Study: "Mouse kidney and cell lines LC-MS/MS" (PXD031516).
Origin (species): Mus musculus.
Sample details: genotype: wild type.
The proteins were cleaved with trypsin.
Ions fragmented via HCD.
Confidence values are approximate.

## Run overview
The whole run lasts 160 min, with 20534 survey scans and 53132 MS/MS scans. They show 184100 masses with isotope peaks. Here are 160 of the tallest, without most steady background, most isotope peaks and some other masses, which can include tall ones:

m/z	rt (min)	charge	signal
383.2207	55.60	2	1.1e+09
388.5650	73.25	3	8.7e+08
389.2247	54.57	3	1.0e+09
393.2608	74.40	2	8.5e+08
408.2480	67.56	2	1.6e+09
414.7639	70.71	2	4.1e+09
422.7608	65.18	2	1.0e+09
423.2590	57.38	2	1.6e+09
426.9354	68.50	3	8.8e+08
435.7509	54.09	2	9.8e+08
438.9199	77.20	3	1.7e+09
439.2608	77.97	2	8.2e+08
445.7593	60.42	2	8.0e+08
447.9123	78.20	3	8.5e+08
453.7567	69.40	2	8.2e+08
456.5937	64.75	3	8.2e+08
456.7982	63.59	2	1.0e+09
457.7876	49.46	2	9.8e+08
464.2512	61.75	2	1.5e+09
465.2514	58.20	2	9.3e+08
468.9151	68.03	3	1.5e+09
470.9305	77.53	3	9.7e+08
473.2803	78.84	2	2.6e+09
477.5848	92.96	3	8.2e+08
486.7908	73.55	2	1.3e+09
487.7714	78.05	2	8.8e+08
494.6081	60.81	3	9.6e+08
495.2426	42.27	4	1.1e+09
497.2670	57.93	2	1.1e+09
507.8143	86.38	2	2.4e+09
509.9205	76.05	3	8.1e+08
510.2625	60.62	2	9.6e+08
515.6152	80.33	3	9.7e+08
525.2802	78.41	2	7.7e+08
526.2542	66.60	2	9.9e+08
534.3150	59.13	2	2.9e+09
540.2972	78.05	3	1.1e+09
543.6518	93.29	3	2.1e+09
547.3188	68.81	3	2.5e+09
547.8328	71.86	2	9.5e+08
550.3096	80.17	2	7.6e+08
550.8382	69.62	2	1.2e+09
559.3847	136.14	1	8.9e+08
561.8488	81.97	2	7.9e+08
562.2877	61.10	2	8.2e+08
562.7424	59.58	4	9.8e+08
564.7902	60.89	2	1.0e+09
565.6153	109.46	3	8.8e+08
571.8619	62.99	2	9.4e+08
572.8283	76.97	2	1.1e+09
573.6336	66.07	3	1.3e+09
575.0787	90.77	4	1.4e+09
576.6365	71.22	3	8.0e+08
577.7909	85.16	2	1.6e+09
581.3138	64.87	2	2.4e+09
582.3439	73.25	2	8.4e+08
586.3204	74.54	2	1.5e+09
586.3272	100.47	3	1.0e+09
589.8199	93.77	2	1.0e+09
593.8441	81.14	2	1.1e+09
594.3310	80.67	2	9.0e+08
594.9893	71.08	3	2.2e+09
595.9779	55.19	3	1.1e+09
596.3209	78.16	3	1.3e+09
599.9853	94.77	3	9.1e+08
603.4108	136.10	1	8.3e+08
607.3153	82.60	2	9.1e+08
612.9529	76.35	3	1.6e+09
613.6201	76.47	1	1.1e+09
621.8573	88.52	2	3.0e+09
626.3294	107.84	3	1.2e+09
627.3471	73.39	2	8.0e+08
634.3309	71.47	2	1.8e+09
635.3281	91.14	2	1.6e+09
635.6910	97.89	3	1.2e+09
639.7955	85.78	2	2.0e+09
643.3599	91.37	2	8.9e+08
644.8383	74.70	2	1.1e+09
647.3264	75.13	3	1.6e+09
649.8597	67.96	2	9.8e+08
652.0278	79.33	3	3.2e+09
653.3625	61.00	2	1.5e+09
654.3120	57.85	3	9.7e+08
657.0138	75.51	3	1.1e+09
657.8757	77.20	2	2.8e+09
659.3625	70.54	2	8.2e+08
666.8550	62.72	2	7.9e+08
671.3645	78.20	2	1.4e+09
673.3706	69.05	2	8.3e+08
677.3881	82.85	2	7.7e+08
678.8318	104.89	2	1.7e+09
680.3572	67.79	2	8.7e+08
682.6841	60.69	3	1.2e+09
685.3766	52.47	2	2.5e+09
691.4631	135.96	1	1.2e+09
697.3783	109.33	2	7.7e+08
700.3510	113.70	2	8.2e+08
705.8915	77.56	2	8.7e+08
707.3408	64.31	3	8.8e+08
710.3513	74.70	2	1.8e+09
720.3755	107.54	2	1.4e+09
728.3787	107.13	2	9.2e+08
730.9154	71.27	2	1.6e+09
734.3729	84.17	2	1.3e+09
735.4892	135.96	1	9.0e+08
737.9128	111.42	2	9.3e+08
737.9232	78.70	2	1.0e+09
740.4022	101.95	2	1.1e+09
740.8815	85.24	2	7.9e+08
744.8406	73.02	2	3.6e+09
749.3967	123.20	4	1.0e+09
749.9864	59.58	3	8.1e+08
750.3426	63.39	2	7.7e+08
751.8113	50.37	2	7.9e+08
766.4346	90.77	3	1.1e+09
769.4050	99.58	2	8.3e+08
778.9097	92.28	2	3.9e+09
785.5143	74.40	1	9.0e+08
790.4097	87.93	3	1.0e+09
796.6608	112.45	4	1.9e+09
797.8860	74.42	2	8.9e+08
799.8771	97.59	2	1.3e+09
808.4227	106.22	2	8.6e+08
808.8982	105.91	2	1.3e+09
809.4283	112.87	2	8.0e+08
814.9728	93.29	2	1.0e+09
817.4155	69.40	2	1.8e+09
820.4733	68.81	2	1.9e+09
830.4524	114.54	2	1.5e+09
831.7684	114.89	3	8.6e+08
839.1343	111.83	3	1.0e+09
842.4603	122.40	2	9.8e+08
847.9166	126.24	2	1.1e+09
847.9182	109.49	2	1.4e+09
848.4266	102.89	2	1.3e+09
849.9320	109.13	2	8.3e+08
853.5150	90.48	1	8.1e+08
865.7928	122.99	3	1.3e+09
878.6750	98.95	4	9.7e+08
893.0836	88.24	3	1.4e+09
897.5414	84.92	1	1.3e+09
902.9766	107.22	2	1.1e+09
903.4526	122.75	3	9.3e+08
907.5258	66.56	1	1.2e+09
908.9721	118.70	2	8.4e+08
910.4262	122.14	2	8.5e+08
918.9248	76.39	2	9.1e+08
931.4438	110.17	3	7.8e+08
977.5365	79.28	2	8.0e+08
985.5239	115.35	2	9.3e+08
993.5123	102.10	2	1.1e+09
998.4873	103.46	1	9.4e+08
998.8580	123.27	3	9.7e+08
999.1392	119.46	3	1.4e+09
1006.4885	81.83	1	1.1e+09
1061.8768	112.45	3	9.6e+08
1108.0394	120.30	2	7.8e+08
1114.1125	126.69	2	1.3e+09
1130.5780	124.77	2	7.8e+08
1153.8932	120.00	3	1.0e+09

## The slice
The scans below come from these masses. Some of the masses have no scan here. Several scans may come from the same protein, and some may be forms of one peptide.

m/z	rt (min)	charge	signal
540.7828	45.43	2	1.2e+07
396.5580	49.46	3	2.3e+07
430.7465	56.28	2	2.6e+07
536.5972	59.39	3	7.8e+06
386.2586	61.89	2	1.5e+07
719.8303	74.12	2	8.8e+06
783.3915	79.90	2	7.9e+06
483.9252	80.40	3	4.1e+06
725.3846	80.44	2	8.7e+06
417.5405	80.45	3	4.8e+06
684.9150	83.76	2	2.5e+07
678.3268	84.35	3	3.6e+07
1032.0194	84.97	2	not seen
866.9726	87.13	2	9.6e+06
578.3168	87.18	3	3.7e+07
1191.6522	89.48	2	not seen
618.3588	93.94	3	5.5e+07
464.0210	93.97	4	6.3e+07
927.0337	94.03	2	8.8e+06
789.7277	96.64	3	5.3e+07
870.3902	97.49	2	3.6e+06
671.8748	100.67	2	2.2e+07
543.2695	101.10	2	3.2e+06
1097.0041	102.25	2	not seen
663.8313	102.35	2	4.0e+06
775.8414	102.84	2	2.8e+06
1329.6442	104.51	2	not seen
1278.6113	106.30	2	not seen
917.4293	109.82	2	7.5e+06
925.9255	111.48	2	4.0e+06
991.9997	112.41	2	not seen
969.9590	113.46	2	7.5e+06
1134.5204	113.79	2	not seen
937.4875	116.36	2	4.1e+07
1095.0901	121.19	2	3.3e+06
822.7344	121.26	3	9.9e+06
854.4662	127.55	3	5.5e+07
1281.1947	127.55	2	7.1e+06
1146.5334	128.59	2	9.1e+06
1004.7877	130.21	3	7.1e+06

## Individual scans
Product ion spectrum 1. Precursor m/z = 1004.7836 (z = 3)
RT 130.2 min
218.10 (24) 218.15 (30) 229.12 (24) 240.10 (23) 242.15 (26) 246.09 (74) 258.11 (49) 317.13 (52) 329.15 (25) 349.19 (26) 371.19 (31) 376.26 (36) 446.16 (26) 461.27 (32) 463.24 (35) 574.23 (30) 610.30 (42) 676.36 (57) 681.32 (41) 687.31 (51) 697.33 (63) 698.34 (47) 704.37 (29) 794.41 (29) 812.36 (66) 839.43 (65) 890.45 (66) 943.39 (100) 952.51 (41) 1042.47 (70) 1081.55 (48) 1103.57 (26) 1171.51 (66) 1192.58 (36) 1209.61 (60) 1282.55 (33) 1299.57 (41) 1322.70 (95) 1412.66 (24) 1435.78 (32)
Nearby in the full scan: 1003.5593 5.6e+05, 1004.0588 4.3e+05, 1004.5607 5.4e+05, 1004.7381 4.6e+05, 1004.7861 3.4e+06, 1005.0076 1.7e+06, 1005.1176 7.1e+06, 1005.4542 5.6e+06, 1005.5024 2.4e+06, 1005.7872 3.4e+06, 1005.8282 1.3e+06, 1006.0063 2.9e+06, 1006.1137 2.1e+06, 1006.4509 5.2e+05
Assigned peaks: 218.15 is y2; 349.19 is y3; 463.24 is y4; 610.30 is y5; 697.33 is y6; 812.36 is y7; 943.39 is y8; 1042.47 is y9; 1171.51 is y10; 1299.57 is y11; 1412.66 is y12; 229.12 is b2; 698.34 is b7; 1282.55 is y11-17; 681.32 is b7-17; 794.41 is b8-17; 218.10 is NM-28 internal; 240.10 is EQ-18 internal; 242.15 is QL internal; 246.09 is NM internal; 258.11 is EQ internal; 317.13 is NMA internal; 371.19 is EQL internal
Likeliest peptide: LDLNGNALGEEGC[Carbamidomethyl]EQLQEVMDSFNMAK (very high, 99%)
Protein: Ran GTPase-activating protein 1 (Rangap1, P46061)

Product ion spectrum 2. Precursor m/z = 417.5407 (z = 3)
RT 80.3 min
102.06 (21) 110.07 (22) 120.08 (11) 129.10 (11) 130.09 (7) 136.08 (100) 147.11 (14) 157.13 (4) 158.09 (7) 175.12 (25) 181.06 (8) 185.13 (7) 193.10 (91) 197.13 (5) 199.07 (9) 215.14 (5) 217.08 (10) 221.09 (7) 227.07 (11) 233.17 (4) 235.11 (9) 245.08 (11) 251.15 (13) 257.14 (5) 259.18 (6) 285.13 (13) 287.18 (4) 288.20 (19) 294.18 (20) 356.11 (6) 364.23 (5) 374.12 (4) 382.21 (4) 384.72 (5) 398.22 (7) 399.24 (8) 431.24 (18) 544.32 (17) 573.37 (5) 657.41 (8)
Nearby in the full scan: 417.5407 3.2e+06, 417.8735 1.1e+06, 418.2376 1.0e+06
Assigned peaks: 147.11 is y1; 294.18 is y2; 431.24 is y3; 544.32 is y4; 657.41 is y5; 221.09 is b2; 129.10 is y1-18; 130.09 is y1-17; 384.72 is y6-18^2; 193.10 is a2; 217.08 is ED-28 internal; 227.07 is ED-18 internal; 245.08 is ED internal; 251.15 is LH internal; 257.14 is HF-28 internal; 285.13 is HF internal; 356.11 is EDE-18 internal; 364.23 is ILH internal; 374.12 is EDE internal; 398.22 is LHF internal; 102.06 is E immonium; 110.07 is H immonium; 120.08 is F immonium; 136.08 is Y immonium
Likeliest peptide: GYEDEILHFK (very high, 99%)
Protein: DNA repair protein RAD50 (Rad50, P70388)

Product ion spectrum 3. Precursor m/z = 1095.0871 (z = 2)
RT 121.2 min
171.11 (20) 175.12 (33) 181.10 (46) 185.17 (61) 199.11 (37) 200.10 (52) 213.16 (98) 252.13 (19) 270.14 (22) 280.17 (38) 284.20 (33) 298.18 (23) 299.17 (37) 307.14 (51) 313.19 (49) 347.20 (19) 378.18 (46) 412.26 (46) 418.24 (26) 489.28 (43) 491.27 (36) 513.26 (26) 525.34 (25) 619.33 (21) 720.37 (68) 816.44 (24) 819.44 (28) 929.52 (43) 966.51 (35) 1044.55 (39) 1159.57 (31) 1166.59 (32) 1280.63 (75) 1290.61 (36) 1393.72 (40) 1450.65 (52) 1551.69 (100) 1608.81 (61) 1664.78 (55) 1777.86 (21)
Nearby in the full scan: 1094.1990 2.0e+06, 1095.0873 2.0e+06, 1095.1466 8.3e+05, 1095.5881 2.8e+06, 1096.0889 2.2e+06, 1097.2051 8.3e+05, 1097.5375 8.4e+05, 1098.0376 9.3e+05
Assigned peaks: 307.14 is y2; 378.18 is y3; 491.27 is y4; 619.33 is y5; 720.37 is y6; 819.44 is y7; 966.51 is y8; 1166.59 is y10; 1280.63 is y11; 1393.72 is y12; 1608.81 is y14; 213.16 is b2; 284.20 is b3; 185.17 is a2; 171.11 is VA internal; 181.10 is PT-18 internal; 199.11 is PT internal; 252.13 is APT-18 internal; 270.14 is APT internal; 280.17 is PTV-18 internal; 298.18 is PTV internal; 299.17 is INA internal; 313.19 is QLA internal; 513.26 is PTVSQ internal
Likeliest peptide: IVAPTVSQINAEFVTQLAC[Carbamidomethyl]K (very high, 99%)
Protein: RNA helicase aquarius (Aqr, Q8CFQ3)

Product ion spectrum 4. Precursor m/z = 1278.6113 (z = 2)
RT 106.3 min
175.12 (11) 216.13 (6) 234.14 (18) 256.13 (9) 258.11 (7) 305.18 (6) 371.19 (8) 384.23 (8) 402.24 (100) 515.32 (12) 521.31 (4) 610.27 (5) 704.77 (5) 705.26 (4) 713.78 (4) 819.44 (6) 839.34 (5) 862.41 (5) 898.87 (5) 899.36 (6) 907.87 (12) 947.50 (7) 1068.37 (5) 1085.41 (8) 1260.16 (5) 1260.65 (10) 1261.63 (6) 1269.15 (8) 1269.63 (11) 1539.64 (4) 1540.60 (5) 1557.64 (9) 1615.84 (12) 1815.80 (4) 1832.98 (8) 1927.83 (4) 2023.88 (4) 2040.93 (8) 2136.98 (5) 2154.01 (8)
Assigned peaks: 234.14 is y2; 305.18 is y3; 402.24 is y4; 515.32 is y5; 610.27 is b6; 839.34 is b8; 1085.41 is b10; 1557.64 is b15; 907.87 is b17^2; 1927.83 is b18; 2040.93 is b19; 2154.01 is b20; 216.13 is y2-18; 384.23 is y4-18; 713.78 is b14-18^2; 1539.64 is b15-18; 1540.60 is b15-17; 898.87 is b17-18^2; 899.36 is b17-17^2; 2023.88 is b19-17; 2136.98 is b20-17; 256.13 is PAS internal; 258.11 is QE internal; 371.19 is IQE internal
Likeliest peptide: NGPGFHNDMDGNSTIQELLIPASK as its M+1 isotope (high, 90%)

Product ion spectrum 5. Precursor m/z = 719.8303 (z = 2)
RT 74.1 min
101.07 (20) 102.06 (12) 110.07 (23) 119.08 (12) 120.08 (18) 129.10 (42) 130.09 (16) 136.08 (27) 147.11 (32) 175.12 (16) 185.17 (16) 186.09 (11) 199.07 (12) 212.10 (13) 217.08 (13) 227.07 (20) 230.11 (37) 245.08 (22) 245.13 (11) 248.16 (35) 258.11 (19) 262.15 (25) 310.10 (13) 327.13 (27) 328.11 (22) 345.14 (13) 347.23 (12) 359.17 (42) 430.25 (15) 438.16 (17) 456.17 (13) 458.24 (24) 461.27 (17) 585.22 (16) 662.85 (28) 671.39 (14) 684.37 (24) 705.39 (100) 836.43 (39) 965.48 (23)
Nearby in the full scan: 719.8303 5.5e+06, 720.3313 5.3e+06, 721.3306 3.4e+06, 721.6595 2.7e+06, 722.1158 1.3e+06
Assigned peaks: 147.11 is y1; 248.16 is y2; 347.23 is y3; 461.27 is y4; 705.39 is y6; 836.43 is y7; 965.48 is y8; 245.08 is b2; 129.10 is y1-18; 130.09 is y1-17; 227.07 is b2-18; 328.11 is b3-18; 456.17 is b4-18; 585.22 is b5-18; 102.06 is a1; 217.08 is a2; 212.10 is TQ-18 internal; 230.11 is TQ internal; 245.13 is PF internal; 258.11 is QE internal; 327.13 is DTQ-18 internal; 345.14 is DTQ internal; 359.17 is PFN internal; 458.24 is PFNV internal; 101.07 is Q immonium; 120.08 is F immonium
Likeliest peptide: EDTQEMPFNVTK (very high, 99%)
Protein: NK13 (Serpinb6b, O08804)

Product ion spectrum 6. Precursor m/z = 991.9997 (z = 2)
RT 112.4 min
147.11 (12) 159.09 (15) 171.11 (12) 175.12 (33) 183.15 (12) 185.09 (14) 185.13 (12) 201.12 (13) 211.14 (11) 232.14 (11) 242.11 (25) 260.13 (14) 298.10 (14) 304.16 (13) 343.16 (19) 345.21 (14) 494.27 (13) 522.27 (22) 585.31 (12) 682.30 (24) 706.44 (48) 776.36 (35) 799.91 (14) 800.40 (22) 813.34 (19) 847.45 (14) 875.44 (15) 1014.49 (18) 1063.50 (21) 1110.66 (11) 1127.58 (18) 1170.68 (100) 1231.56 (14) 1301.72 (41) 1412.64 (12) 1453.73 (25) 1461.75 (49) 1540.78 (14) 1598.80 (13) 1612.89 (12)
Assigned peaks: 175.12 is y1; 304.16 is y2; 847.45 is y7; 1170.68 is y10; 1301.72 is y11; 1461.75 is y12; 1598.80 is y13; 799.91 is y13^2; 185.13 is b2; 522.27 is b5; 682.30 is b6; 813.34 is b7; 494.27 is a5; 183.15 is PL-28 internal; 201.12 is SL internal; 211.14 is PL internal; 298.10 is HC[Carbamidomethyl] internal
Likeliest peptide: IAAEHC[Carbamidomethyl]MPLLTSLLEER (high, 90%)
Protein: Exportin-4 (Xpo4, Q9ESJ0)

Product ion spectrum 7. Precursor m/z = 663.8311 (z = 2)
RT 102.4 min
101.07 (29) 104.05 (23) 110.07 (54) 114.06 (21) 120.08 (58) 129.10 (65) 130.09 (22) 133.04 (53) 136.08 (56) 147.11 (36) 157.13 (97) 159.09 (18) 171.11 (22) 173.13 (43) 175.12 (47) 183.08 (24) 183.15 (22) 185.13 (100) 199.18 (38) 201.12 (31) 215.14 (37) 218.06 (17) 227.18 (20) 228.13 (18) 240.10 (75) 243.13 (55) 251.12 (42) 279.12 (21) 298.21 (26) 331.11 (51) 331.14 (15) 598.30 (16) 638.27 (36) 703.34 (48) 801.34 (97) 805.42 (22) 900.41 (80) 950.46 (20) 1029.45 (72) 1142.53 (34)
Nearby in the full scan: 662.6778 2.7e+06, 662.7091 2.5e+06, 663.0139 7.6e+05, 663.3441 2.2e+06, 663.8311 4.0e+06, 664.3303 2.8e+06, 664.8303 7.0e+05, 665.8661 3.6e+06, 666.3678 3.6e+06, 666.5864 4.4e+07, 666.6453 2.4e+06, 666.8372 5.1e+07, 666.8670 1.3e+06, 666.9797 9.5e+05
Assigned peaks: 147.11 is y1; 900.41 is y7; 1029.45 is y8; 1142.53 is y9; 185.13 is b2; 298.21 is b3; 129.10 is y1-18; 130.09 is y1-17; 157.13 is a2; 104.05 is M immonium; 136.08 is Y immonium
Likeliest peptide: LAIEKMSEDYK (high, 90%)
Protein: Regulator of G-protein signaling like 1 (Rgsl1, A0A5F8MPV0)

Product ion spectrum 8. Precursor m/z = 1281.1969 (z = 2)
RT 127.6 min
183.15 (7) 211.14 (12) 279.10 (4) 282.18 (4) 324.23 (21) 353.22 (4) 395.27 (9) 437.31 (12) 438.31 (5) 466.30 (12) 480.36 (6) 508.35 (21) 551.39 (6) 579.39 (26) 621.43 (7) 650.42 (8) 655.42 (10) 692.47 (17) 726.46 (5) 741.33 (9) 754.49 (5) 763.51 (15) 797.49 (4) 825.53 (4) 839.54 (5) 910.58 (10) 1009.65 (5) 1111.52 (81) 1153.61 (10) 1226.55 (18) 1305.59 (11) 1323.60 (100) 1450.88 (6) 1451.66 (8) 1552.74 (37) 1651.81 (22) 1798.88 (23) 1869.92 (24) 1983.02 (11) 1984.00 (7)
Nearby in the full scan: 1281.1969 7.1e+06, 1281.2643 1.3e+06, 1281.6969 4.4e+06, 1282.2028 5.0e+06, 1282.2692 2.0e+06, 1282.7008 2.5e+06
Assigned peaks: 741.33 is y6; 1111.52 is y10; 1226.55 is y11; 1323.60 is y12; 1552.74 is y14; 1651.81 is y15; 1798.88 is y16; 1869.92 is y17; 1983.02 is y18; 1153.61 is y21^2; 353.22 is b4; 466.30 is b5; 579.39 is b6; 692.47 is b7; 763.51 is b8; 910.58 is b9; 1009.65 is b10; 1450.88 is b14; 1305.59 is y12-18; 438.31 is a5; 551.39 is a6; 211.14 is PL internal; 282.18 is LAP internal; 324.23 is PLL internal; 395.27 is LAPL internal; 437.31 is PLLL internal; 508.35 is PLLLA internal; 655.42 is PLLLAF internal
Likeliest peptide: ALAPLLLAFVTKPN[Deamidated]GALETC[Carbamidomethyl]SFAR (very high, 99%)
Protein: Ran GTPase-activating protein 1 (Rangap1, P46061)

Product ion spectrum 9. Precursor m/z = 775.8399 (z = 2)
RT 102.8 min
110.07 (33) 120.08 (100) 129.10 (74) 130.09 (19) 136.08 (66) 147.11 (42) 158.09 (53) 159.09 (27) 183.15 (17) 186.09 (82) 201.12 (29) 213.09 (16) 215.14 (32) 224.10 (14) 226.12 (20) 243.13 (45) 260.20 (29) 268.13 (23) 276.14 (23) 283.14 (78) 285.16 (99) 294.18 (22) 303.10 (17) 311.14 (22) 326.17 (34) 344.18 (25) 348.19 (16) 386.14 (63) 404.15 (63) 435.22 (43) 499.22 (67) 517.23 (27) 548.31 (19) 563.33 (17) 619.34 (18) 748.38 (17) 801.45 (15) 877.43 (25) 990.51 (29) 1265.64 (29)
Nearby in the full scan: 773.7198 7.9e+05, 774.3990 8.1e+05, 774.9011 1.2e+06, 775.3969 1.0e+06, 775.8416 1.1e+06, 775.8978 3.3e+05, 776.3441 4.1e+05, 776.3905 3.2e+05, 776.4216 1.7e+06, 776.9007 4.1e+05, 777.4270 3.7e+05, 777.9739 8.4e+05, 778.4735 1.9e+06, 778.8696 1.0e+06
Assigned peaks: 147.11 is y1; 294.18 is y2; 311.14 is b2; 129.10 is y1-18; 130.09 is y1-17; 283.14 is a2; 120.08 is F immonium; 136.08 is Y immonium
Likeliest peptide: FYEAEMEELDFK (high, 90%)
Protein: NK13 (Serpinb6b, O08804)

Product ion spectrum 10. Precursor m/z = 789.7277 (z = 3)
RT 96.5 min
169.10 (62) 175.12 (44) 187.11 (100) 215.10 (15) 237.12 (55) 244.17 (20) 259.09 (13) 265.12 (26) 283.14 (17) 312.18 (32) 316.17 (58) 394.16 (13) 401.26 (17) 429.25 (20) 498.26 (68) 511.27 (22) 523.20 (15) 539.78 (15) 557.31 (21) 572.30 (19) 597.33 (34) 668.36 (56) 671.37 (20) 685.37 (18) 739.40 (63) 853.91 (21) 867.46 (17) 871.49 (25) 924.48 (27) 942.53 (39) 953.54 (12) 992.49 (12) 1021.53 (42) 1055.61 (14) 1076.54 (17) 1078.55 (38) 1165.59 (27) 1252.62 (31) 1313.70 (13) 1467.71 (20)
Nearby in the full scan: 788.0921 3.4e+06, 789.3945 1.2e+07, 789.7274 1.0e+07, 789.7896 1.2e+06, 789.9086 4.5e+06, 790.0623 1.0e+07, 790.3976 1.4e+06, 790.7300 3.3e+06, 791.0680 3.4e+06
Assigned peaks: none
Likeliest peptide: no reliable match
Some peaks fit a peptide that may have been co-isolated: TYEEIASLVAEQPK [z=2] - 244.17 is y2; 265.12 is b2; 394.16 is b3; 523.20 is b4; 572.30 is y5; 671.37 is y6; 871.49 is y8; 942.53 is y9; 1055.61 is y10; 1313.70 is y12

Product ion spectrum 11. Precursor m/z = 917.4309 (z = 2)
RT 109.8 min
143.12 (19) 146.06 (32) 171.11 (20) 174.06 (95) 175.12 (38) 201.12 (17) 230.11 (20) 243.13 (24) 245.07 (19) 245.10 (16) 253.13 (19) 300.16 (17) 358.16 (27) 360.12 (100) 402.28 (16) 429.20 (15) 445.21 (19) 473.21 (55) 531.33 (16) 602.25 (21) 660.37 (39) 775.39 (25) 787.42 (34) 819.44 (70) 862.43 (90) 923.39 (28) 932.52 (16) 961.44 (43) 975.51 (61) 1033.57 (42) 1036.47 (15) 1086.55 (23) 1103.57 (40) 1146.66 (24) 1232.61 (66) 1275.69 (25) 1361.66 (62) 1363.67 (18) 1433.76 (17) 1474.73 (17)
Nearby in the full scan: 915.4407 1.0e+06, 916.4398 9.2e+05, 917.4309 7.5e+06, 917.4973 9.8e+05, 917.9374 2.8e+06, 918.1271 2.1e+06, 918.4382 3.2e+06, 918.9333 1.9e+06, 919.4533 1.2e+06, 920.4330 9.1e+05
Assigned peaks: 175.12 is y1; 402.28 is y3; 531.33 is y4; 660.37 is y5; 775.39 is y6; 862.43 is y7; 975.51 is y8; 1103.57 is y9; 1232.61 is y10; 1361.66 is y11; 1474.73 is y12; 174.06 is b1; 245.10 is b2; 360.12 is b3; 473.21 is b4; 602.25 is b5; 1086.55 is y9-17; 146.06 is a1; 445.21 is a4; 201.12 is LS internal; 243.13 is LE internal; 300.16 is ADL internal; 358.16 is DLE internal; 429.20 is ADLE internal
Likeliest peptide: [Acetyl]-MADLEEQLSDEEKVR (very high, 99%)
Protein: F-actin-capping protein subunit alpha-2 (Capza2, P47754)

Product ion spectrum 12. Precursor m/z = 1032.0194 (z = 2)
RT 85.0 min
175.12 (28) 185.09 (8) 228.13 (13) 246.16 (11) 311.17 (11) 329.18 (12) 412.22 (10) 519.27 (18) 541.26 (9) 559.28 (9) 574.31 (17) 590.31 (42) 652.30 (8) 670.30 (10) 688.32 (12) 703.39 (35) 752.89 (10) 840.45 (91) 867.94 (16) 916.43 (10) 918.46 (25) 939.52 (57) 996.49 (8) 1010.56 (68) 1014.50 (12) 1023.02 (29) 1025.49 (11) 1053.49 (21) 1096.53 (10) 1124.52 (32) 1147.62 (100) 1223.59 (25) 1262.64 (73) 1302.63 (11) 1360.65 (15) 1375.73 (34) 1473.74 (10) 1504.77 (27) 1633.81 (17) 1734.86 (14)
Assigned peaks: 175.12 is y1; 246.16 is y2; 519.27 is y4; 590.31 is y5; 703.39 is y6; 840.45 is y7; 939.52 is y8; 1010.56 is y9; 1147.62 is y10; 574.31 is y10^2; 1262.64 is y11; 1375.73 is y12; 1504.77 is y13; 752.89 is y13^2; 1633.81 is y14; 1734.86 is y15; 867.94 is y15^2; 918.46 is y16^2; 228.13 is b3; 329.18 is b4; 559.28 is b6; 688.32 is b7; 916.43 is b9; 1053.49 is b10; 1124.52 is b11; 1223.59 is b12; 1360.65 is b13; 1473.74 is b14; 311.17 is b4-18; 412.22 is b5-18; 541.26 is b6-18; 670.30 is b7-18; 1025.49 is a10; 1096.53 is a11; 1023.02 is parent-18^2
Likeliest peptide: AGVTTEEIDHAVHLAC[Carbamidomethyl]IAR (very high, 99%)
Protein: Methionine aminopeptidase 1 (Metap1, Q8BP48)

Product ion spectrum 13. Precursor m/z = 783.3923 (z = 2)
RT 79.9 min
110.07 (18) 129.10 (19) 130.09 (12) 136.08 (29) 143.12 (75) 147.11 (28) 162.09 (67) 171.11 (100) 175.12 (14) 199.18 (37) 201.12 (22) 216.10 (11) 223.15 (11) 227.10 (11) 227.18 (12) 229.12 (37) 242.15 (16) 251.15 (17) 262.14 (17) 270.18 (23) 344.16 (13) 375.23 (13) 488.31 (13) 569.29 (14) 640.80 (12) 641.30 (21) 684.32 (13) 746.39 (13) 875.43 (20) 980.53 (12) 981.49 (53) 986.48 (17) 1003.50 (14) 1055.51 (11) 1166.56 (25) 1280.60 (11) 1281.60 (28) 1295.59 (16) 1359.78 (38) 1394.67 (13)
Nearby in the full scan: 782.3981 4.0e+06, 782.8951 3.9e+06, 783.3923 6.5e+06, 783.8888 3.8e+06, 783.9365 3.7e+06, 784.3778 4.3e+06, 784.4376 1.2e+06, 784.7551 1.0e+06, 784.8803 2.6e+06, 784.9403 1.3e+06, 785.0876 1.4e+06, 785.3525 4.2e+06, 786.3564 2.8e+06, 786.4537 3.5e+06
Assigned peaks: 147.11 is y1; 569.29 is y5; 684.32 is y6; 981.49 is y9; 227.18 is b2; 129.10 is y1-18; 130.09 is y1-17; 199.18 is a2
Likeliest peptide: IIDNEPSIDSFSTK (high, 90%)
Protein: ATP-dependent translocase ABCB1 (Abcb1b, P06795)
Likely interfering peptide: AVVEYQEEELLDK [z=2] - 171.11 is b2; 262.14 is y2; 270.18 is b3; 375.23 is y3; 488.31 is y4; 746.39 is y6; 875.43 is y7; 1166.56 is y9; 1394.67 is y11

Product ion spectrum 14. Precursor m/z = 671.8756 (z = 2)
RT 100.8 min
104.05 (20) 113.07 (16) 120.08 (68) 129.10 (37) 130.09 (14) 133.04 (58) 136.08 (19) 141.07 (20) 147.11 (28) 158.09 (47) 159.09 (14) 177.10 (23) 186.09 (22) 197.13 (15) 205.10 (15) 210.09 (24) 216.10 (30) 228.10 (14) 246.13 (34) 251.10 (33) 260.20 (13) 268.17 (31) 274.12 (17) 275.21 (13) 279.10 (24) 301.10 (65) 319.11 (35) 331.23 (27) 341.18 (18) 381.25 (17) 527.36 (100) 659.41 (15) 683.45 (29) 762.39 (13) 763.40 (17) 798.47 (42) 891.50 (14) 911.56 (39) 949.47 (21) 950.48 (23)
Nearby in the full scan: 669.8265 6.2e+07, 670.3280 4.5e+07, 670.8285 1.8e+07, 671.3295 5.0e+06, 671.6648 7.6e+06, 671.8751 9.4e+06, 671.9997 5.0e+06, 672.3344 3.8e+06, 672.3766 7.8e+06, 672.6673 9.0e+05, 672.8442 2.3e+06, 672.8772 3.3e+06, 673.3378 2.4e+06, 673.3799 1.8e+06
Assigned peaks: 147.11 is y1; 260.20 is y2; 331.23 is y3; 527.36 is y5; 683.45 is y7; 798.47 is y8; 911.56 is y9; 319.11 is b3; 129.10 is y1-18; 130.09 is y1-17; 141.07 is b2-18; 301.10 is b3-18; 268.17 is PVA internal; 381.25 is PVAL internal; 133.04 is C(cam) immonium
Likeliest peptide: ASC[Carbamidomethyl]LLDGVPVALK (very high, 99%)
Protein: Serine/threonine-protein kinase Nek7 (Nek7, Q9ES74)

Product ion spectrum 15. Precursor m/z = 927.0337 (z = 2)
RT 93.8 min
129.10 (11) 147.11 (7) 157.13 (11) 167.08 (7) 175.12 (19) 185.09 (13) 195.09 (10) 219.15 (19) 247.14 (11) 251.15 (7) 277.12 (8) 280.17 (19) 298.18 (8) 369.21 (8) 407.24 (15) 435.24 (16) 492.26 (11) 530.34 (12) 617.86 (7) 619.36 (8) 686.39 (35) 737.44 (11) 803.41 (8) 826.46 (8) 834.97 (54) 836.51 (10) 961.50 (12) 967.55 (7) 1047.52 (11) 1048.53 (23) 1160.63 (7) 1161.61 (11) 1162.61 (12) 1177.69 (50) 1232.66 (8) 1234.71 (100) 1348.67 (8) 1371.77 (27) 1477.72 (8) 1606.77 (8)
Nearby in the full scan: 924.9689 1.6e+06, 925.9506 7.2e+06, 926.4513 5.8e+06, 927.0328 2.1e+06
Assigned peaks: 175.12 is y1; 737.44 is y6; 836.51 is y7; 967.55 is y8; 1177.69 is y10; 1234.71 is y11; 617.86 is y11^2; 1371.77 is y12; 686.39 is y12^2; 834.97 is y15^2; 369.21 is b4; 619.36 is b6; 826.46 is y15-17^2; 157.13 is a2; 167.08 is PS-18 internal; 185.09 is PS internal; 195.09 is HG internal; 251.15 is LH internal; 280.17 is IPS-18 internal; 298.18 is IPS internal; 435.24 is PSLH internal; 492.26 is PSLHG internal
Likeliest peptide: AIPSLHGPLMVLNHVVR (very high, 99%)
Protein: Ran GTPase-activating protein 1 (Rangap1, P46061)

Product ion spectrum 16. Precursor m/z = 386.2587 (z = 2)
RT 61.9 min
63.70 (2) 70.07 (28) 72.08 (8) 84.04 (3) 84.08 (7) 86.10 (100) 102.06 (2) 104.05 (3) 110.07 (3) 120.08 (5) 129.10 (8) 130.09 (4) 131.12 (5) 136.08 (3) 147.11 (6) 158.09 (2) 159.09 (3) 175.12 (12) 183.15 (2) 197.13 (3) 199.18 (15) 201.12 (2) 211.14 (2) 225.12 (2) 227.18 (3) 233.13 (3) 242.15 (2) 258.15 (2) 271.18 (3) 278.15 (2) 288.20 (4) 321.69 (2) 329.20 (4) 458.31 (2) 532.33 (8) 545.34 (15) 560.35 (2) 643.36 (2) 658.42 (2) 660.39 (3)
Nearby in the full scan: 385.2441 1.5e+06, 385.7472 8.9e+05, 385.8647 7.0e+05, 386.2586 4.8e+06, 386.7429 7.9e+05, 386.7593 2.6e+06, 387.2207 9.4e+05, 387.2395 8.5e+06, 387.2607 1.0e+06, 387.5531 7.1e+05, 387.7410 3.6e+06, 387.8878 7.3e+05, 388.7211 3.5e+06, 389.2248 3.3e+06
Assigned peaks: 175.12 is y1; 288.20 is y2; 458.31 is y4; 545.34 is y5; 658.42 is y6; 227.18 is b2; 158.09 is y1-17; 271.18 is y2-17; 199.18 is a2; 201.12 is LS internal; 258.15 is SAV internal; 72.08 is V immonium; 86.10 is L/I immonium
Likeliest peptide: LLSAVLR (high, 90%)
Protein: Exportin-4 (Xpo4, Q9ESJ0)

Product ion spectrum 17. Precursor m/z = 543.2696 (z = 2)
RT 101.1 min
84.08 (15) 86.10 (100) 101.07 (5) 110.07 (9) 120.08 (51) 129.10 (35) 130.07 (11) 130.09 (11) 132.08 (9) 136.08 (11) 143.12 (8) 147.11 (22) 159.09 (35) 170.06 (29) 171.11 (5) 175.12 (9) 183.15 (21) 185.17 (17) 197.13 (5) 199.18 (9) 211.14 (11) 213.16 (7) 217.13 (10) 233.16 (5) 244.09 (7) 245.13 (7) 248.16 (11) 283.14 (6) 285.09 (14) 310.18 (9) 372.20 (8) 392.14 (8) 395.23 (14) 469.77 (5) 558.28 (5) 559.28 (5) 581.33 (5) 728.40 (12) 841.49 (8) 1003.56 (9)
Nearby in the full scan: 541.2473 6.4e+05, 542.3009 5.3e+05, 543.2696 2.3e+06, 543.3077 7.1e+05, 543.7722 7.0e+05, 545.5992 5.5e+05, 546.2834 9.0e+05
Assigned peaks: 147.11 is y1; 248.16 is y2; 395.23 is y3; 129.10 is y1-18; 130.09 is y1-17; 392.14 is DEF internal; 84.08 is K-17 immonium; 86.10 is L/I immonium; 120.08 is F immonium; 159.09 is W immonium
Likeliest peptide: WDEFIFTK (high, 90%)
Protein: Tetraspanin-14 (Tspan14, Q8QZY6)

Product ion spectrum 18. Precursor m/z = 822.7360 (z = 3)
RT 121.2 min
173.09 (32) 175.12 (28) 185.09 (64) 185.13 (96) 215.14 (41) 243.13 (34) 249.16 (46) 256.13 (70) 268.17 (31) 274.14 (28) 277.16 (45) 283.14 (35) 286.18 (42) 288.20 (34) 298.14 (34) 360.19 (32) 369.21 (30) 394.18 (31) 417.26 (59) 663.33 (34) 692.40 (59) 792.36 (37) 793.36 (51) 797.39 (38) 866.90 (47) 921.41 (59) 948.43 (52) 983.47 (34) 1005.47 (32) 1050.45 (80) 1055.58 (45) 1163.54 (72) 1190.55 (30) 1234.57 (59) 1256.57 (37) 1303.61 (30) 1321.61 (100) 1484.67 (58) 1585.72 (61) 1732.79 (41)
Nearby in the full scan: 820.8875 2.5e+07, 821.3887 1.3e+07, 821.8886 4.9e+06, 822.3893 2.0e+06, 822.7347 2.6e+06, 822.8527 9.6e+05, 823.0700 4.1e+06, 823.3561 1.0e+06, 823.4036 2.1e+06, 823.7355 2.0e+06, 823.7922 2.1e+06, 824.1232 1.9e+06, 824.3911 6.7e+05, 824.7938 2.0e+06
Assigned peaks: 417.26 is y3; 663.33 is y5; 921.41 is y7; 1050.45 is y8; 1163.54 is y9; 1234.57 is y10; 1321.61 is y11; 1484.67 is y12; 1585.72 is y13; 793.36 is y13^2; 1732.79 is y14; 866.90 is y14^2; 948.43 is y15^2; 185.13 is b2; 286.18 is b3; 268.17 is b3-18; 369.21 is b4-18; 173.09 is AT internal; 215.14 is LE-28 internal; 243.13 is LE internal; 249.16 is LY-28 internal; 256.13 is ATT-18 internal; 274.14 is ATT internal; 277.16 is LY internal
Likeliest peptide: LATTALYFTYSALEEEMDRNK (very high, 99%)
Protein: Heme oxygenase 2 (Hmox2, O70252)

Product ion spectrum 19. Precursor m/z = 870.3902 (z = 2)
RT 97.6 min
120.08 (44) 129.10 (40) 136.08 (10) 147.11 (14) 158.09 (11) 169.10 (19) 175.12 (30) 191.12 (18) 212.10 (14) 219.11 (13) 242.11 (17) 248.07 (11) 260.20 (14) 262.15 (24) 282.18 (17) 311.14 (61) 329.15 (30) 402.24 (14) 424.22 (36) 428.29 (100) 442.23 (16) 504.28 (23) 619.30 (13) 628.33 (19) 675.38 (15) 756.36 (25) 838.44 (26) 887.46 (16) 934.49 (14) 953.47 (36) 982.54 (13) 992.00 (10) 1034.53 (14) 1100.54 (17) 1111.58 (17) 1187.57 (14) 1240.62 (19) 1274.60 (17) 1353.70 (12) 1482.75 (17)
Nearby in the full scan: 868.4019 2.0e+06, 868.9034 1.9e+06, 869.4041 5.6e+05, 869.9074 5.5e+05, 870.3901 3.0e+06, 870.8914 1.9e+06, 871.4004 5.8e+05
Assigned peaks: 175.12 is y1; 838.44 is y7; 953.47 is y8; 1100.54 is y9; 1187.57 is y10; 1274.60 is y11; 219.11 is b2; 158.09 is y1-17; 191.12 is a2; 120.08 is F immonium
Likeliest peptide: AFSC[Carbamidomethyl]SSFN[Deamidated]SNTFLTR (very high, 98%)
Protein: Ran GTPase-activating protein 1 (Rangap1, P46061)

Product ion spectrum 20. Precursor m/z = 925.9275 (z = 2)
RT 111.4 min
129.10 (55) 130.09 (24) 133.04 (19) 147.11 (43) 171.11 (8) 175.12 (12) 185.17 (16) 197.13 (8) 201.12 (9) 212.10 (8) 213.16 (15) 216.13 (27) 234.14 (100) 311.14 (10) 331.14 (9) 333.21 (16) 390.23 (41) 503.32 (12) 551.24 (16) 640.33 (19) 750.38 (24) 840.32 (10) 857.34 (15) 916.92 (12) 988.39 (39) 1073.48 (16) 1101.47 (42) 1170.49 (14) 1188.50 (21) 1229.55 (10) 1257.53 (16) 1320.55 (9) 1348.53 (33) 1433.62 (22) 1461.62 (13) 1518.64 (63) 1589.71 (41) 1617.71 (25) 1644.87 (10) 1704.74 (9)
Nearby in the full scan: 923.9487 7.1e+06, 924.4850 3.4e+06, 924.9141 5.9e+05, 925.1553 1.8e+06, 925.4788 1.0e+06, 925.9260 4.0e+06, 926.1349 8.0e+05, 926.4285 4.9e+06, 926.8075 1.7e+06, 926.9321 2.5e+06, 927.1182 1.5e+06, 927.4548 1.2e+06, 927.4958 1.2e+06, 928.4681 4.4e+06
Assigned peaks: 147.11 is y1; 234.14 is y2; 333.21 is y3; 390.23 is y4; 503.32 is y5; 750.38 is y7; 640.33 is y11^2; 857.34 is b7; 988.39 is b8; 1101.47 is b9; 551.24 is b9^2; 1188.50 is b10; 1348.53 is b11; 1461.62 is b12; 1518.64 is b13; 1617.71 is b14; 1704.74 is b15; 129.10 is y1-18; 130.09 is y1-17; 216.13 is y2-18; 840.32 is b7-17; 1170.49 is b10-18; 1073.48 is a9; 1320.55 is a11; 1433.62 is a12; 1589.71 is a14; 916.92 is parent-18^2; 171.11 is LG internal; 201.12 is IS internal; 331.14 is C[Carbamidomethyl]LG internal; 133.04 is C(cam) immonium
Likeliest peptide: C[Pyro-carbamidomethyl]AEIDREMISC[Carbamidomethyl]LGVSK (moderate, 70%)
Protein: DNA repair protein RAD50 (Rad50, P70388), if the peptide is right

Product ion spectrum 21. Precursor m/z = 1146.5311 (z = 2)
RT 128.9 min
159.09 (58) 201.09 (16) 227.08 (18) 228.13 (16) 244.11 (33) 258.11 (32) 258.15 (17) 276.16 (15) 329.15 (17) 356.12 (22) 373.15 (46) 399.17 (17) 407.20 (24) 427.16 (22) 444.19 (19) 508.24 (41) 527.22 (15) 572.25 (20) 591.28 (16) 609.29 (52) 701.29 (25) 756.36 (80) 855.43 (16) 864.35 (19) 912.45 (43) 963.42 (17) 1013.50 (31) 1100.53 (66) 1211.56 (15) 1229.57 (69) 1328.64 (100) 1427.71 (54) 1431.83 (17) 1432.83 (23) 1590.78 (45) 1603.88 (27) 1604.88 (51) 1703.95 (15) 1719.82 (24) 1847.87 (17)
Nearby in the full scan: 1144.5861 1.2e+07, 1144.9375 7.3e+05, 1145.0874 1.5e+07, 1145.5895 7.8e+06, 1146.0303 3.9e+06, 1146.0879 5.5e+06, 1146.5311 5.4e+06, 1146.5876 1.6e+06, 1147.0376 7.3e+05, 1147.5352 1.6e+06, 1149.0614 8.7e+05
Assigned peaks: none
Likeliest peptide: unidentified
Some peaks fit a peptide that may have been co-isolated: WGEAGAEYVVESTGVFTTMEK [z=2] - 244.11 is b2; 276.16 is y2; 373.15 is b3; 407.20 is y3; 444.19 is b4; 508.24 is y4; 572.25 is b6; 609.29 is y5; 701.29 is b7; 756.36 is y6; 855.43 is y7; 864.35 is b8; 912.45 is y8; 963.42 is b9; 1013.50 is y9; 1100.53 is y10; 1229.57 is y11; 1328.64 is y12; 1427.71 is y13; 1590.78 is y14; 1719.82 is y15; 1847.87 is y17

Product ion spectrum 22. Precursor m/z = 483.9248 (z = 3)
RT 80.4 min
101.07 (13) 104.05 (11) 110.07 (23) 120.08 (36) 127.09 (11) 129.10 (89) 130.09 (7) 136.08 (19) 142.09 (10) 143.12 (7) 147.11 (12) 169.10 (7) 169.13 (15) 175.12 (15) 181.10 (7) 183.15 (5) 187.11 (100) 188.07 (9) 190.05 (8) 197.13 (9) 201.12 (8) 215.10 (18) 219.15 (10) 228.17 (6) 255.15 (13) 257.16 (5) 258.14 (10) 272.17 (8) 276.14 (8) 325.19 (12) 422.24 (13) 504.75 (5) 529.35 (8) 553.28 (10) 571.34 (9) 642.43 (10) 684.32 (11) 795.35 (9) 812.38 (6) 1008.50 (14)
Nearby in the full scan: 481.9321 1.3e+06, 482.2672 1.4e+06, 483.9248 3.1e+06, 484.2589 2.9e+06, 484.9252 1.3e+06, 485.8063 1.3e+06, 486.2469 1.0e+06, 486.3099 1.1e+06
Assigned peaks: 147.11 is y1; 422.24 is y3; 553.28 is y4; 684.32 is y5; 812.38 is y6; 1008.50 is y8; 504.75 is y8^2; 215.10 is b2; 129.10 is y1-18; 130.09 is y1-17; 257.16 is y2-18; 258.14 is y2-17; 795.35 is y6-17; 187.11 is a2; 169.13 is PV-28 internal; 197.13 is PV internal; 228.17 is VK internal; 276.14 is FQ internal; 325.19 is PVQ internal; 101.07 is Q immonium; 104.05 is M immonium; 120.08 is F immonium
Likeliest peptide: DVVKPVQMMFQK (very high, 99%)
Protein: NK13 (Serpinb6b, O08804)

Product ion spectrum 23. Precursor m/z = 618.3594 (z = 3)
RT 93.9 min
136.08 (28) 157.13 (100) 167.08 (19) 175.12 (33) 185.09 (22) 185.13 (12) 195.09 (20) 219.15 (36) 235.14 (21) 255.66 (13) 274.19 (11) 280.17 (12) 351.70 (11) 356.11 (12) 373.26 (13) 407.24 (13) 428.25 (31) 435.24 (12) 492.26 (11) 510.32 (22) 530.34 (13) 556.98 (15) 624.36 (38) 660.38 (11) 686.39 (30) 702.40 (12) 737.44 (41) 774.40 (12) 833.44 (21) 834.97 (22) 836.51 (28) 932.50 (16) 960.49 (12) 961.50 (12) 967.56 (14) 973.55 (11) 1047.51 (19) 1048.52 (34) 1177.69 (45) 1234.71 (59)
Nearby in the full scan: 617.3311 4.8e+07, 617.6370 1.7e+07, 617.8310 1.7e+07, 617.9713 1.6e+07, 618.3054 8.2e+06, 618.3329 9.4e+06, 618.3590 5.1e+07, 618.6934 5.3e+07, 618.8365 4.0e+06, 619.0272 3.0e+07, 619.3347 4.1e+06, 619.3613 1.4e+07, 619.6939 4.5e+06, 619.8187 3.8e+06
The same neutral mass as scan 15, at another charge and at about the same time. Recurring here: scan 15's y1, y6, y7, y8, y10, y11, y12^2 and y15^2.
Assigned peaks: 175.12 is y1; 274.19 is y2; 373.26 is y3; 510.32 is y4; 255.66 is y4^2; 624.36 is y5; 737.44 is y6; 836.51 is y7; 967.56 is y8; 1177.69 is y10; 1234.71 is y11; 686.39 is y12^2; 834.97 is y15^2; 556.98 is y15^3; 185.13 is b2; 157.13 is a2; 167.08 is PS-18 internal; 185.09 is PS internal; 195.09 is HG internal; 435.24 is PSLH internal; 492.26 is PSLHG internal
Likeliest peptide: AIPSLHGPLMVLNHVVR (very high, 99%)
Protein: Ran GTPase-activating protein 1 (Rangap1, P46061)

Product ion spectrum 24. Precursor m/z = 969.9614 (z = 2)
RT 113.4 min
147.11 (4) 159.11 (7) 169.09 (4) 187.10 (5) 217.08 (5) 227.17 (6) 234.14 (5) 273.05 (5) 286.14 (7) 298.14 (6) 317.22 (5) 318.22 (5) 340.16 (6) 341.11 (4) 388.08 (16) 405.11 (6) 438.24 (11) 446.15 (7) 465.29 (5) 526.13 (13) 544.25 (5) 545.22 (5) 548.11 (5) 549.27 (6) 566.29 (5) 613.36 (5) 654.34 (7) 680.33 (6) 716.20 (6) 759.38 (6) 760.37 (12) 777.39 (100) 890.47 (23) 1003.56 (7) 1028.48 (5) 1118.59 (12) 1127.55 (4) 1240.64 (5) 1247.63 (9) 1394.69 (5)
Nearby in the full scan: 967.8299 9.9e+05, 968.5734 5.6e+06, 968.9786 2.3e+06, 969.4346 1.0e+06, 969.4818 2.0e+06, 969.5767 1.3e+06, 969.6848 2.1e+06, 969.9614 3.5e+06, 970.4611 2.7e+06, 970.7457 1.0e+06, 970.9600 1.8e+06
Assigned peaks: 438.24 is y4; 566.29 is y5; 680.33 is y6; 777.39 is y7; 890.47 is y8; 1003.56 is y9; 1118.59 is y10; 1247.63 is y11; 1394.69 is y12; 545.22 is b5; 549.27 is y5-17; 759.38 is y7-18; 760.37 is y7-17; 298.14 is b3-18; 340.16 is PNQ internal; 446.15 is SEND internal; 544.25 is PNQGF internal
Likeliest peptide: VSENDFEDLLPNQGFSK (very high, 99%)
Protein: Cyclin-G-associated kinase (Gak, Q99KY4)

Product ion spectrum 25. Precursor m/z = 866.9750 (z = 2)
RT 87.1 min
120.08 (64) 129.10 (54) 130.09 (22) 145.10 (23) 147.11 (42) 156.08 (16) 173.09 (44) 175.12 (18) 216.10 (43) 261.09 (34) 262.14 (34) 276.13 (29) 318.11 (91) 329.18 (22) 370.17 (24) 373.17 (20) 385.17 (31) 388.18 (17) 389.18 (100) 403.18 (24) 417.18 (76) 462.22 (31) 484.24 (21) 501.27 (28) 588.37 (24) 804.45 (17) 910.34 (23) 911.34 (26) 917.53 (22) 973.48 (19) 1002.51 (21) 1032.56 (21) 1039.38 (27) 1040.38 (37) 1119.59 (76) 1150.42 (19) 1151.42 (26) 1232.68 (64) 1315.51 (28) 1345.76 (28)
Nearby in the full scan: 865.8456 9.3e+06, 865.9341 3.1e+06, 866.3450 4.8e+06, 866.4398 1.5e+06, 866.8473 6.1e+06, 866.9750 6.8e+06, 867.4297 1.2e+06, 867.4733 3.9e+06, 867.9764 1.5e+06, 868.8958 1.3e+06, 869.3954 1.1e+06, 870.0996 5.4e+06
Assigned peaks: 147.11 is y1; 588.37 is y5; 804.45 is y7; 917.53 is y8; 1032.56 is y9; 1119.59 is y10; 1232.68 is y11; 1345.76 is y12; 173.09 is b2; 388.18 is b4; 501.27 is b5; 129.10 is y1-18; 130.09 is y1-17; 370.17 is b4-18; 484.24 is b5-17; 145.10 is a2; 329.18 is SQL internal; 373.17 is DKE internal
Likeliest peptide: TASQLLSDLTDKEALK (very high, 99%)
Protein: DNA repair protein RAD50 (Rad50, P70388)

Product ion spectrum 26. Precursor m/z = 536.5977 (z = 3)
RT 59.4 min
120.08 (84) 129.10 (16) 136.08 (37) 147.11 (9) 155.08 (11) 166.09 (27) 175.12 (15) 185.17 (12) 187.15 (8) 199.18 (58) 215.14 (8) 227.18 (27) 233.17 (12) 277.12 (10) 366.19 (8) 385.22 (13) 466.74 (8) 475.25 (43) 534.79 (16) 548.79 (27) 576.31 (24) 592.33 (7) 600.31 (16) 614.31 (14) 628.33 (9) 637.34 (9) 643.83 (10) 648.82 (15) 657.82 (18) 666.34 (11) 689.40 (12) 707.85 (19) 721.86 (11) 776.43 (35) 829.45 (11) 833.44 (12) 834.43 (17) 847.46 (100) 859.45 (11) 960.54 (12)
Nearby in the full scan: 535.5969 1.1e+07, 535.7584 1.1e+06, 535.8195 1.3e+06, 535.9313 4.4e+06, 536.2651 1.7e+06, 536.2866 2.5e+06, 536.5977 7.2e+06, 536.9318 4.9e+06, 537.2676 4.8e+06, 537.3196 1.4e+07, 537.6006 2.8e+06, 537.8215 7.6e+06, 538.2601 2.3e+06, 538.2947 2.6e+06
Assigned peaks: 166.09 is y1; 385.22 is b3; 475.25 is b8^2; 548.79 is b9^2; 614.31 is b10^2; 657.82 is b11^2; 721.86 is b12^2; 277.12 is y2-17; 466.74 is b8-17^2; 648.82 is b11-18^2; 120.08 is F immonium
Likeliest peptide: RLDSSRPHFMSQF (very high, 99%)
Protein: Methionine aminopeptidase 1 (Metap1, Q8BP48)
Likely interfering peptide: LLASINSTVR [z=2] - 175.12 is y1; 227.18 is b2; 576.31 is y5; 689.40 is y6; 776.43 is y7; 847.46 is y8; 960.54 is y9

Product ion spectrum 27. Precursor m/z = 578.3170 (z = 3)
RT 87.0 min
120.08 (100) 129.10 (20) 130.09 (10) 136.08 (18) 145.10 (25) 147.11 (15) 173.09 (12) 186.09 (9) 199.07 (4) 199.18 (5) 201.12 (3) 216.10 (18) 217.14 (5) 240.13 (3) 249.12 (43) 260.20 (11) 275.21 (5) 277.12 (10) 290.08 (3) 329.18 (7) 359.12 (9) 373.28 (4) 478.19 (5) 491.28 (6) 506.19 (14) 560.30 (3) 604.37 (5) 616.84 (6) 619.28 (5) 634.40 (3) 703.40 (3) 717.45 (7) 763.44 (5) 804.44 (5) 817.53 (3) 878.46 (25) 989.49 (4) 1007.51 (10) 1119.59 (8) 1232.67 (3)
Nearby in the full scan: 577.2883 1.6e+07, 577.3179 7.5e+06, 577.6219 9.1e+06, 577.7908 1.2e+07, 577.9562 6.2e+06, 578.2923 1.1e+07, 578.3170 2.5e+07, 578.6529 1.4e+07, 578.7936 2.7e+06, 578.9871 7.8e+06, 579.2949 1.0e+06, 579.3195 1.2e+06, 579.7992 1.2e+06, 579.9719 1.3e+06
Same neutral mass as scan 25, in a different charge state and at about the same time. The peaks in common include scan 25's b2, y1, y7, y10 and y11.
Assigned peaks: 147.11 is y1; 260.20 is y2; 703.40 is y6; 804.44 is y7; 1119.59 is y10; 560.30 is y10^2; 1232.67 is y11; 616.84 is y11^2; 173.09 is b2; 129.10 is y1-18; 130.09 is y1-17; 145.10 is a2; 329.18 is SQL internal
Likeliest peptide: TASQLLSDLTDKEALK (high, 90%)
Protein: DNA repair protein RAD50 (Rad50, P70388)
Likely interfering peptide: FEDENFILK [z=2] - 277.12 is b2; 373.28 is y3; 634.40 is y5; 763.44 is y6; 878.46 is y7; 1007.51 is y8

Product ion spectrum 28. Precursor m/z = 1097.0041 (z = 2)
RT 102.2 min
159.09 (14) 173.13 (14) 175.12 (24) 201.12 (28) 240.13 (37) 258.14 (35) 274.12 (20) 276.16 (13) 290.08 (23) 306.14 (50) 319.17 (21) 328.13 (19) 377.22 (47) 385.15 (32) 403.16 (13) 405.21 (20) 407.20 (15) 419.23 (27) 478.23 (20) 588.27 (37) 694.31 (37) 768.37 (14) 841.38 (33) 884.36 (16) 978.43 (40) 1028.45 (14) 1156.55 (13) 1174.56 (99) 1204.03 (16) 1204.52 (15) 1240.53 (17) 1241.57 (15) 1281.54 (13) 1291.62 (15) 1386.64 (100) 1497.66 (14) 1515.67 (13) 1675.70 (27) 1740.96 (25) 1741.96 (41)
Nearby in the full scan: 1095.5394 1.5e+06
Assigned peaks: 276.16 is y2; 407.20 is y3; 478.23 is y4; 694.31 is y6; 841.38 is y7; 978.43 is y8; 1174.56 is y10; 1386.64 is y12; 1515.67 is y13; 1675.70 is y14; 201.12 is b2; 258.14 is b3; 405.21 is b4; 1156.55 is y10-18; 1497.66 is y13-18; 240.13 is b3-18; 173.13 is a2; 377.22 is a4; 274.12 is LC[Carbamidomethyl] internal; 290.08 is C[Carbamidomethyl]E internal; 306.14 is TGF internal; 385.15 is LC[Carbamidomethyl]E-18 internal; 403.16 is LC[Carbamidomethyl]E internal; 419.23 is TGFL internal
Likeliest peptide: VTGFLC[Carbamidomethyl]EPDPVHFSEAMEK (very high, 99%)
Protein: Alpha-1,3/1,6-mannosyltransferase ALG2 (Alg2, Q9DBE8)

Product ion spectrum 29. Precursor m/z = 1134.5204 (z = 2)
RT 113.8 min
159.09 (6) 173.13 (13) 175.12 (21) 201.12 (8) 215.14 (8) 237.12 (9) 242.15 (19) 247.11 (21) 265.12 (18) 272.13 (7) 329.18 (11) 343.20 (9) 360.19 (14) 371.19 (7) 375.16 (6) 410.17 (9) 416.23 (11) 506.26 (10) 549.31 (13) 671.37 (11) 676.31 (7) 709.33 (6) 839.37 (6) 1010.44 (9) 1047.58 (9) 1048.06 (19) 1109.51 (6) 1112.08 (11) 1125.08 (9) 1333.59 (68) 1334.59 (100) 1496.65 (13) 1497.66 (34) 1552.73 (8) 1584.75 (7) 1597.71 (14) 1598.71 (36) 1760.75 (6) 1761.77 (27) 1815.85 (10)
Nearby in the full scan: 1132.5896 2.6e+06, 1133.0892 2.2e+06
Assigned peaks: 175.12 is y1; 671.37 is y5; 1552.73 is y12
Likeliest peptide: QDAQC[Carbamidomethyl]IDC[Carbamidomethyl]FQAFLPVHYR (low, 60%)
Protein: GPI alpha-1,4-mannosyltransferase I, stabilizing subunit (Pigx, Q99LV7), if the peptide is right

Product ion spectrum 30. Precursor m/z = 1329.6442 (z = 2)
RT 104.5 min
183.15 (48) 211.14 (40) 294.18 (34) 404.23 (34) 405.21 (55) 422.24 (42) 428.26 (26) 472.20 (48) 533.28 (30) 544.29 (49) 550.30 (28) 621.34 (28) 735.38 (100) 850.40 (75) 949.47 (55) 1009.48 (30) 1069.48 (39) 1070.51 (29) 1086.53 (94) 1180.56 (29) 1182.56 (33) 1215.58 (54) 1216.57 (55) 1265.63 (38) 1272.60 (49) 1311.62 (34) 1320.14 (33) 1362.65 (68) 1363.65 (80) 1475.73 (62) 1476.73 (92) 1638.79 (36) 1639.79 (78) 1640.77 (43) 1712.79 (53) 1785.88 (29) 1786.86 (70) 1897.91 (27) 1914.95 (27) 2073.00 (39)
Assigned peaks: 294.18 is y2; 422.24 is y3; 550.30 is y4; 735.38 is y6; 850.40 is y7; 949.47 is y8; 1086.53 is y9; 1215.58 is y10; 1362.65 is y11; 1475.73 is y12; 1638.79 is y13; 1785.88 is y14; 211.14 is b2; 404.23 is y3-18; 405.21 is y3-17; 533.28 is y4-17; 183.15 is a2; 1320.14 is parent-17^2; 472.20 is PSTGE internal; 1216.57 is y10+i; 1363.65 is y11+i; 1476.73 is y12+i; 1639.79 is y13+i
Likeliest peptide: LPSTGEGTQFYLFEHVDNAQQFK as its M+2 isotope (moderate, 70%); LPSTGEGTQ[Deamidated]FYLFEHVDNAQQFK as its M+1 isotope (very low, 25%)
The extra dalton could be deamidation or an isotope peak.
Protein: Heme oxygenase 2 (Hmox2, O70252)

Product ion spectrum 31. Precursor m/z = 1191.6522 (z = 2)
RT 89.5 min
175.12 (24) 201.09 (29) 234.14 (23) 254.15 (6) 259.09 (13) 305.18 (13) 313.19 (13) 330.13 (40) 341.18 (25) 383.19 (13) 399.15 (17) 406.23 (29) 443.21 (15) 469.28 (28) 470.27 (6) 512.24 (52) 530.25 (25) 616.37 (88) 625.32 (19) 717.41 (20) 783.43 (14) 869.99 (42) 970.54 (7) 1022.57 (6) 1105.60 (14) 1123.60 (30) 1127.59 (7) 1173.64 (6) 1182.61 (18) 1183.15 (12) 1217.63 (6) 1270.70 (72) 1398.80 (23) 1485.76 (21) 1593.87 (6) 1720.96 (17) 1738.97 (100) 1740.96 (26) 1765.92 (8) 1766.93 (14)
Assigned peaks: 234.14 is y2; 305.18 is y3; 406.23 is y4; 616.37 is y6; 717.41 is y7; 1173.64 is y11; 1270.70 is y12; 1398.80 is y13; 1738.97 is y17; 869.99 is y17^2; 201.09 is b2; 330.13 is b3; 443.21 is b4; 530.25 is b5; 1765.92 is b17; 1720.96 is y17-18; 512.24 is b5-18; 625.32 is b6-18; 259.09 is EE internal; 313.19 is KPS internal; 341.18 is PSGV internal; 469.28 is PSGVK internal; 1766.93 is b17+i
Likeliest peptide: AEELSLPSGVKPSIQQTPLTASK as its M+1 isotope (very high, 99%)
Protein: Specifically androgen-regulated gene protein (Sarg, Q8BI29)

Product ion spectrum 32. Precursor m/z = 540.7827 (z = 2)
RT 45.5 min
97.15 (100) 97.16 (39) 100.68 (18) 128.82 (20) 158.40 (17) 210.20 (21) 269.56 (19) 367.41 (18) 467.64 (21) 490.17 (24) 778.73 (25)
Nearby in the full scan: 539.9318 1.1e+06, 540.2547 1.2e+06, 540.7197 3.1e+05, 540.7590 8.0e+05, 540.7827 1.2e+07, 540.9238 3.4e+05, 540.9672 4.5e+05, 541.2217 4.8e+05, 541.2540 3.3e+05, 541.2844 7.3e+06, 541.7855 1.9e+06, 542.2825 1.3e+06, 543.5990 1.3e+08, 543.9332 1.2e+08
Assigned peaks: 490.17 is b5
Likeliest peptide: SESGELAFIK (low, 60%)
Protein: Microtubule-associated serine/threonine-protein kinase 4 (Mast4, Q811L6), if the peptide is right

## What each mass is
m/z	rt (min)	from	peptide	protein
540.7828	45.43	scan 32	SESGELAFIK (uncertain)	Mast4, if the peptide is right
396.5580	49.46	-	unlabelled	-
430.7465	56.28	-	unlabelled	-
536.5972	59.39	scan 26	RLDSSRPHFMSQF	Metap1
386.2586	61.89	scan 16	LLSAVLR	Xpo4
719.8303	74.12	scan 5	EDTQEMPFNVTK	Serpinb6b
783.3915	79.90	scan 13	IIDNEPSIDSFSTK	Abcb1b
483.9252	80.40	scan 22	DVVKPVQMMFQK	Serpinb6b
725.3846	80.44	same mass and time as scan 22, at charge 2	DVVKPVQMMFQK	Serpinb6b
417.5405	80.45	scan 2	GYEDEILHFK	Rad50
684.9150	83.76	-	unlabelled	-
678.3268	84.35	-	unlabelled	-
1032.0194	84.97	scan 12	AGVTTEEIDHAVHLAC[Carbamidomethyl]IAR	Metap1
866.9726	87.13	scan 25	TASQLLSDLTDKEALK	Rad50
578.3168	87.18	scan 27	TASQLLSDLTDKEALK	Rad50
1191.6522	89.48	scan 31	AEELSLPSGVKPSIQQTPLTASK as its M+1 isotope	Sarg
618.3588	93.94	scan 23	AIPSLHGPLMVLNHVVR	Rangap1
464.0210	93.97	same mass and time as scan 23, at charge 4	AIPSLHGPLMVLNHVVR	Rangap1
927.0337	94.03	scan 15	AIPSLHGPLMVLNHVVR	Rangap1
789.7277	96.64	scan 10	unlabelled	-
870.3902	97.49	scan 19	AFSC[Carbamidomethyl]SSFN[Deamidated]SNTFLTR	Rangap1
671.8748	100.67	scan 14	ASC[Carbamidomethyl]LLDGVPVALK	Nek7
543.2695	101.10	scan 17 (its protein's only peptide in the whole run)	WDEFIFTK	Tspan14 (rests on one peptide)
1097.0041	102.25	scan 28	VTGFLC[Carbamidomethyl]EPDPVHFSEAMEK	Alg2
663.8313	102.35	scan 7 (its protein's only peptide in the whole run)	LAIEKMSEDYK	Rgsl1 (rests on one peptide)
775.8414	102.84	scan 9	FYEAEMEELDFK	Serpinb6b
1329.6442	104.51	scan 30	LPSTGEGTQFYLFEHVDNAQQFK as its M+2 isotope (uncertain)	Hmox2
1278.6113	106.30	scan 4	NGPGFHNDMDGNSTIQELLIPASK as its M+1 isotope	-
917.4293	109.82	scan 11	[Acetyl]-MADLEEQLSDEEKVR	Capza2
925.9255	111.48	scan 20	C[Pyro-carbamidomethyl]AEIDREMISC[Carbamidomethyl]LGVSK (uncertain)	Rad50, if the peptide is right
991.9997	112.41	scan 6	IAAEHC[Carbamidomethyl]MPLLTSLLEER	Xpo4
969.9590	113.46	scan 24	VSENDFEDLLPNQGFSK	Gak
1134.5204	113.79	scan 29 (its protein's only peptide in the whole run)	QDAQC[Carbamidomethyl]IDC[Carbamidomethyl]FQAFLPVHYR (uncertain)	Pigx, if the peptide is right (rests on one peptide)
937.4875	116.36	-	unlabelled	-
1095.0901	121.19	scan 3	IVAPTVSQINAEFVTQLAC[Carbamidomethyl]K	Aqr
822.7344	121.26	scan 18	LATTALYFTYSALEEEMDRNK	Hmox2
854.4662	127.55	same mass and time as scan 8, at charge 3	ALAPLLLAFVTKPN[Deamidated]GALETC[Carbamidomethyl]SFAR	Rangap1
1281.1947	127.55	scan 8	ALAPLLLAFVTKPN[Deamidated]GALETC[Carbamidomethyl]SFAR	Rangap1
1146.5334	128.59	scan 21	unlabelled	-
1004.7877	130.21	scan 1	LDLNGNALGEEGC[Carbamidomethyl]EQLQEVMDSFNMAK	Rangap1

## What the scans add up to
- Scans 1, 8, 15, 19 and 23: 4 peptides of Ran GTPase-activating protein 1 (Rangap1, P46061). These scans cover residues 326-352, 503-517, 533-549 and 556-579 of its 589 residues.
- Scans 2, 25 and 27: 2 peptides of DNA repair protein RAD50 (Rad50, P70388). These scans cover residues 410-425 and 1080-1089 of its 1312 residues. Scan 20 may belong here too.
- Scans 5, 9 and 22: 3 peptides of NK13 (Serpinb6b, O08804). These scans cover residues 115-126 and 182-205 of its 377 residues.
- Scans 6 and 16: 2 peptides of Exportin-4 (Xpo4, Q9ESJ0). These scans cover residues 487-503 and 607-613 of its 1151 residues.
- Scans 12 and 26: 2 peptides of Methionine aminopeptidase 1 (Metap1, Q8BP48). These scans cover residues 159-177 and 374-386 of its 386 residues.
- Scans 18 and 30: 2 peptides of Heme oxygenase 2 (Hmox2, O70252). These scans cover residues 68-88 and 176-198 of its 315 residues.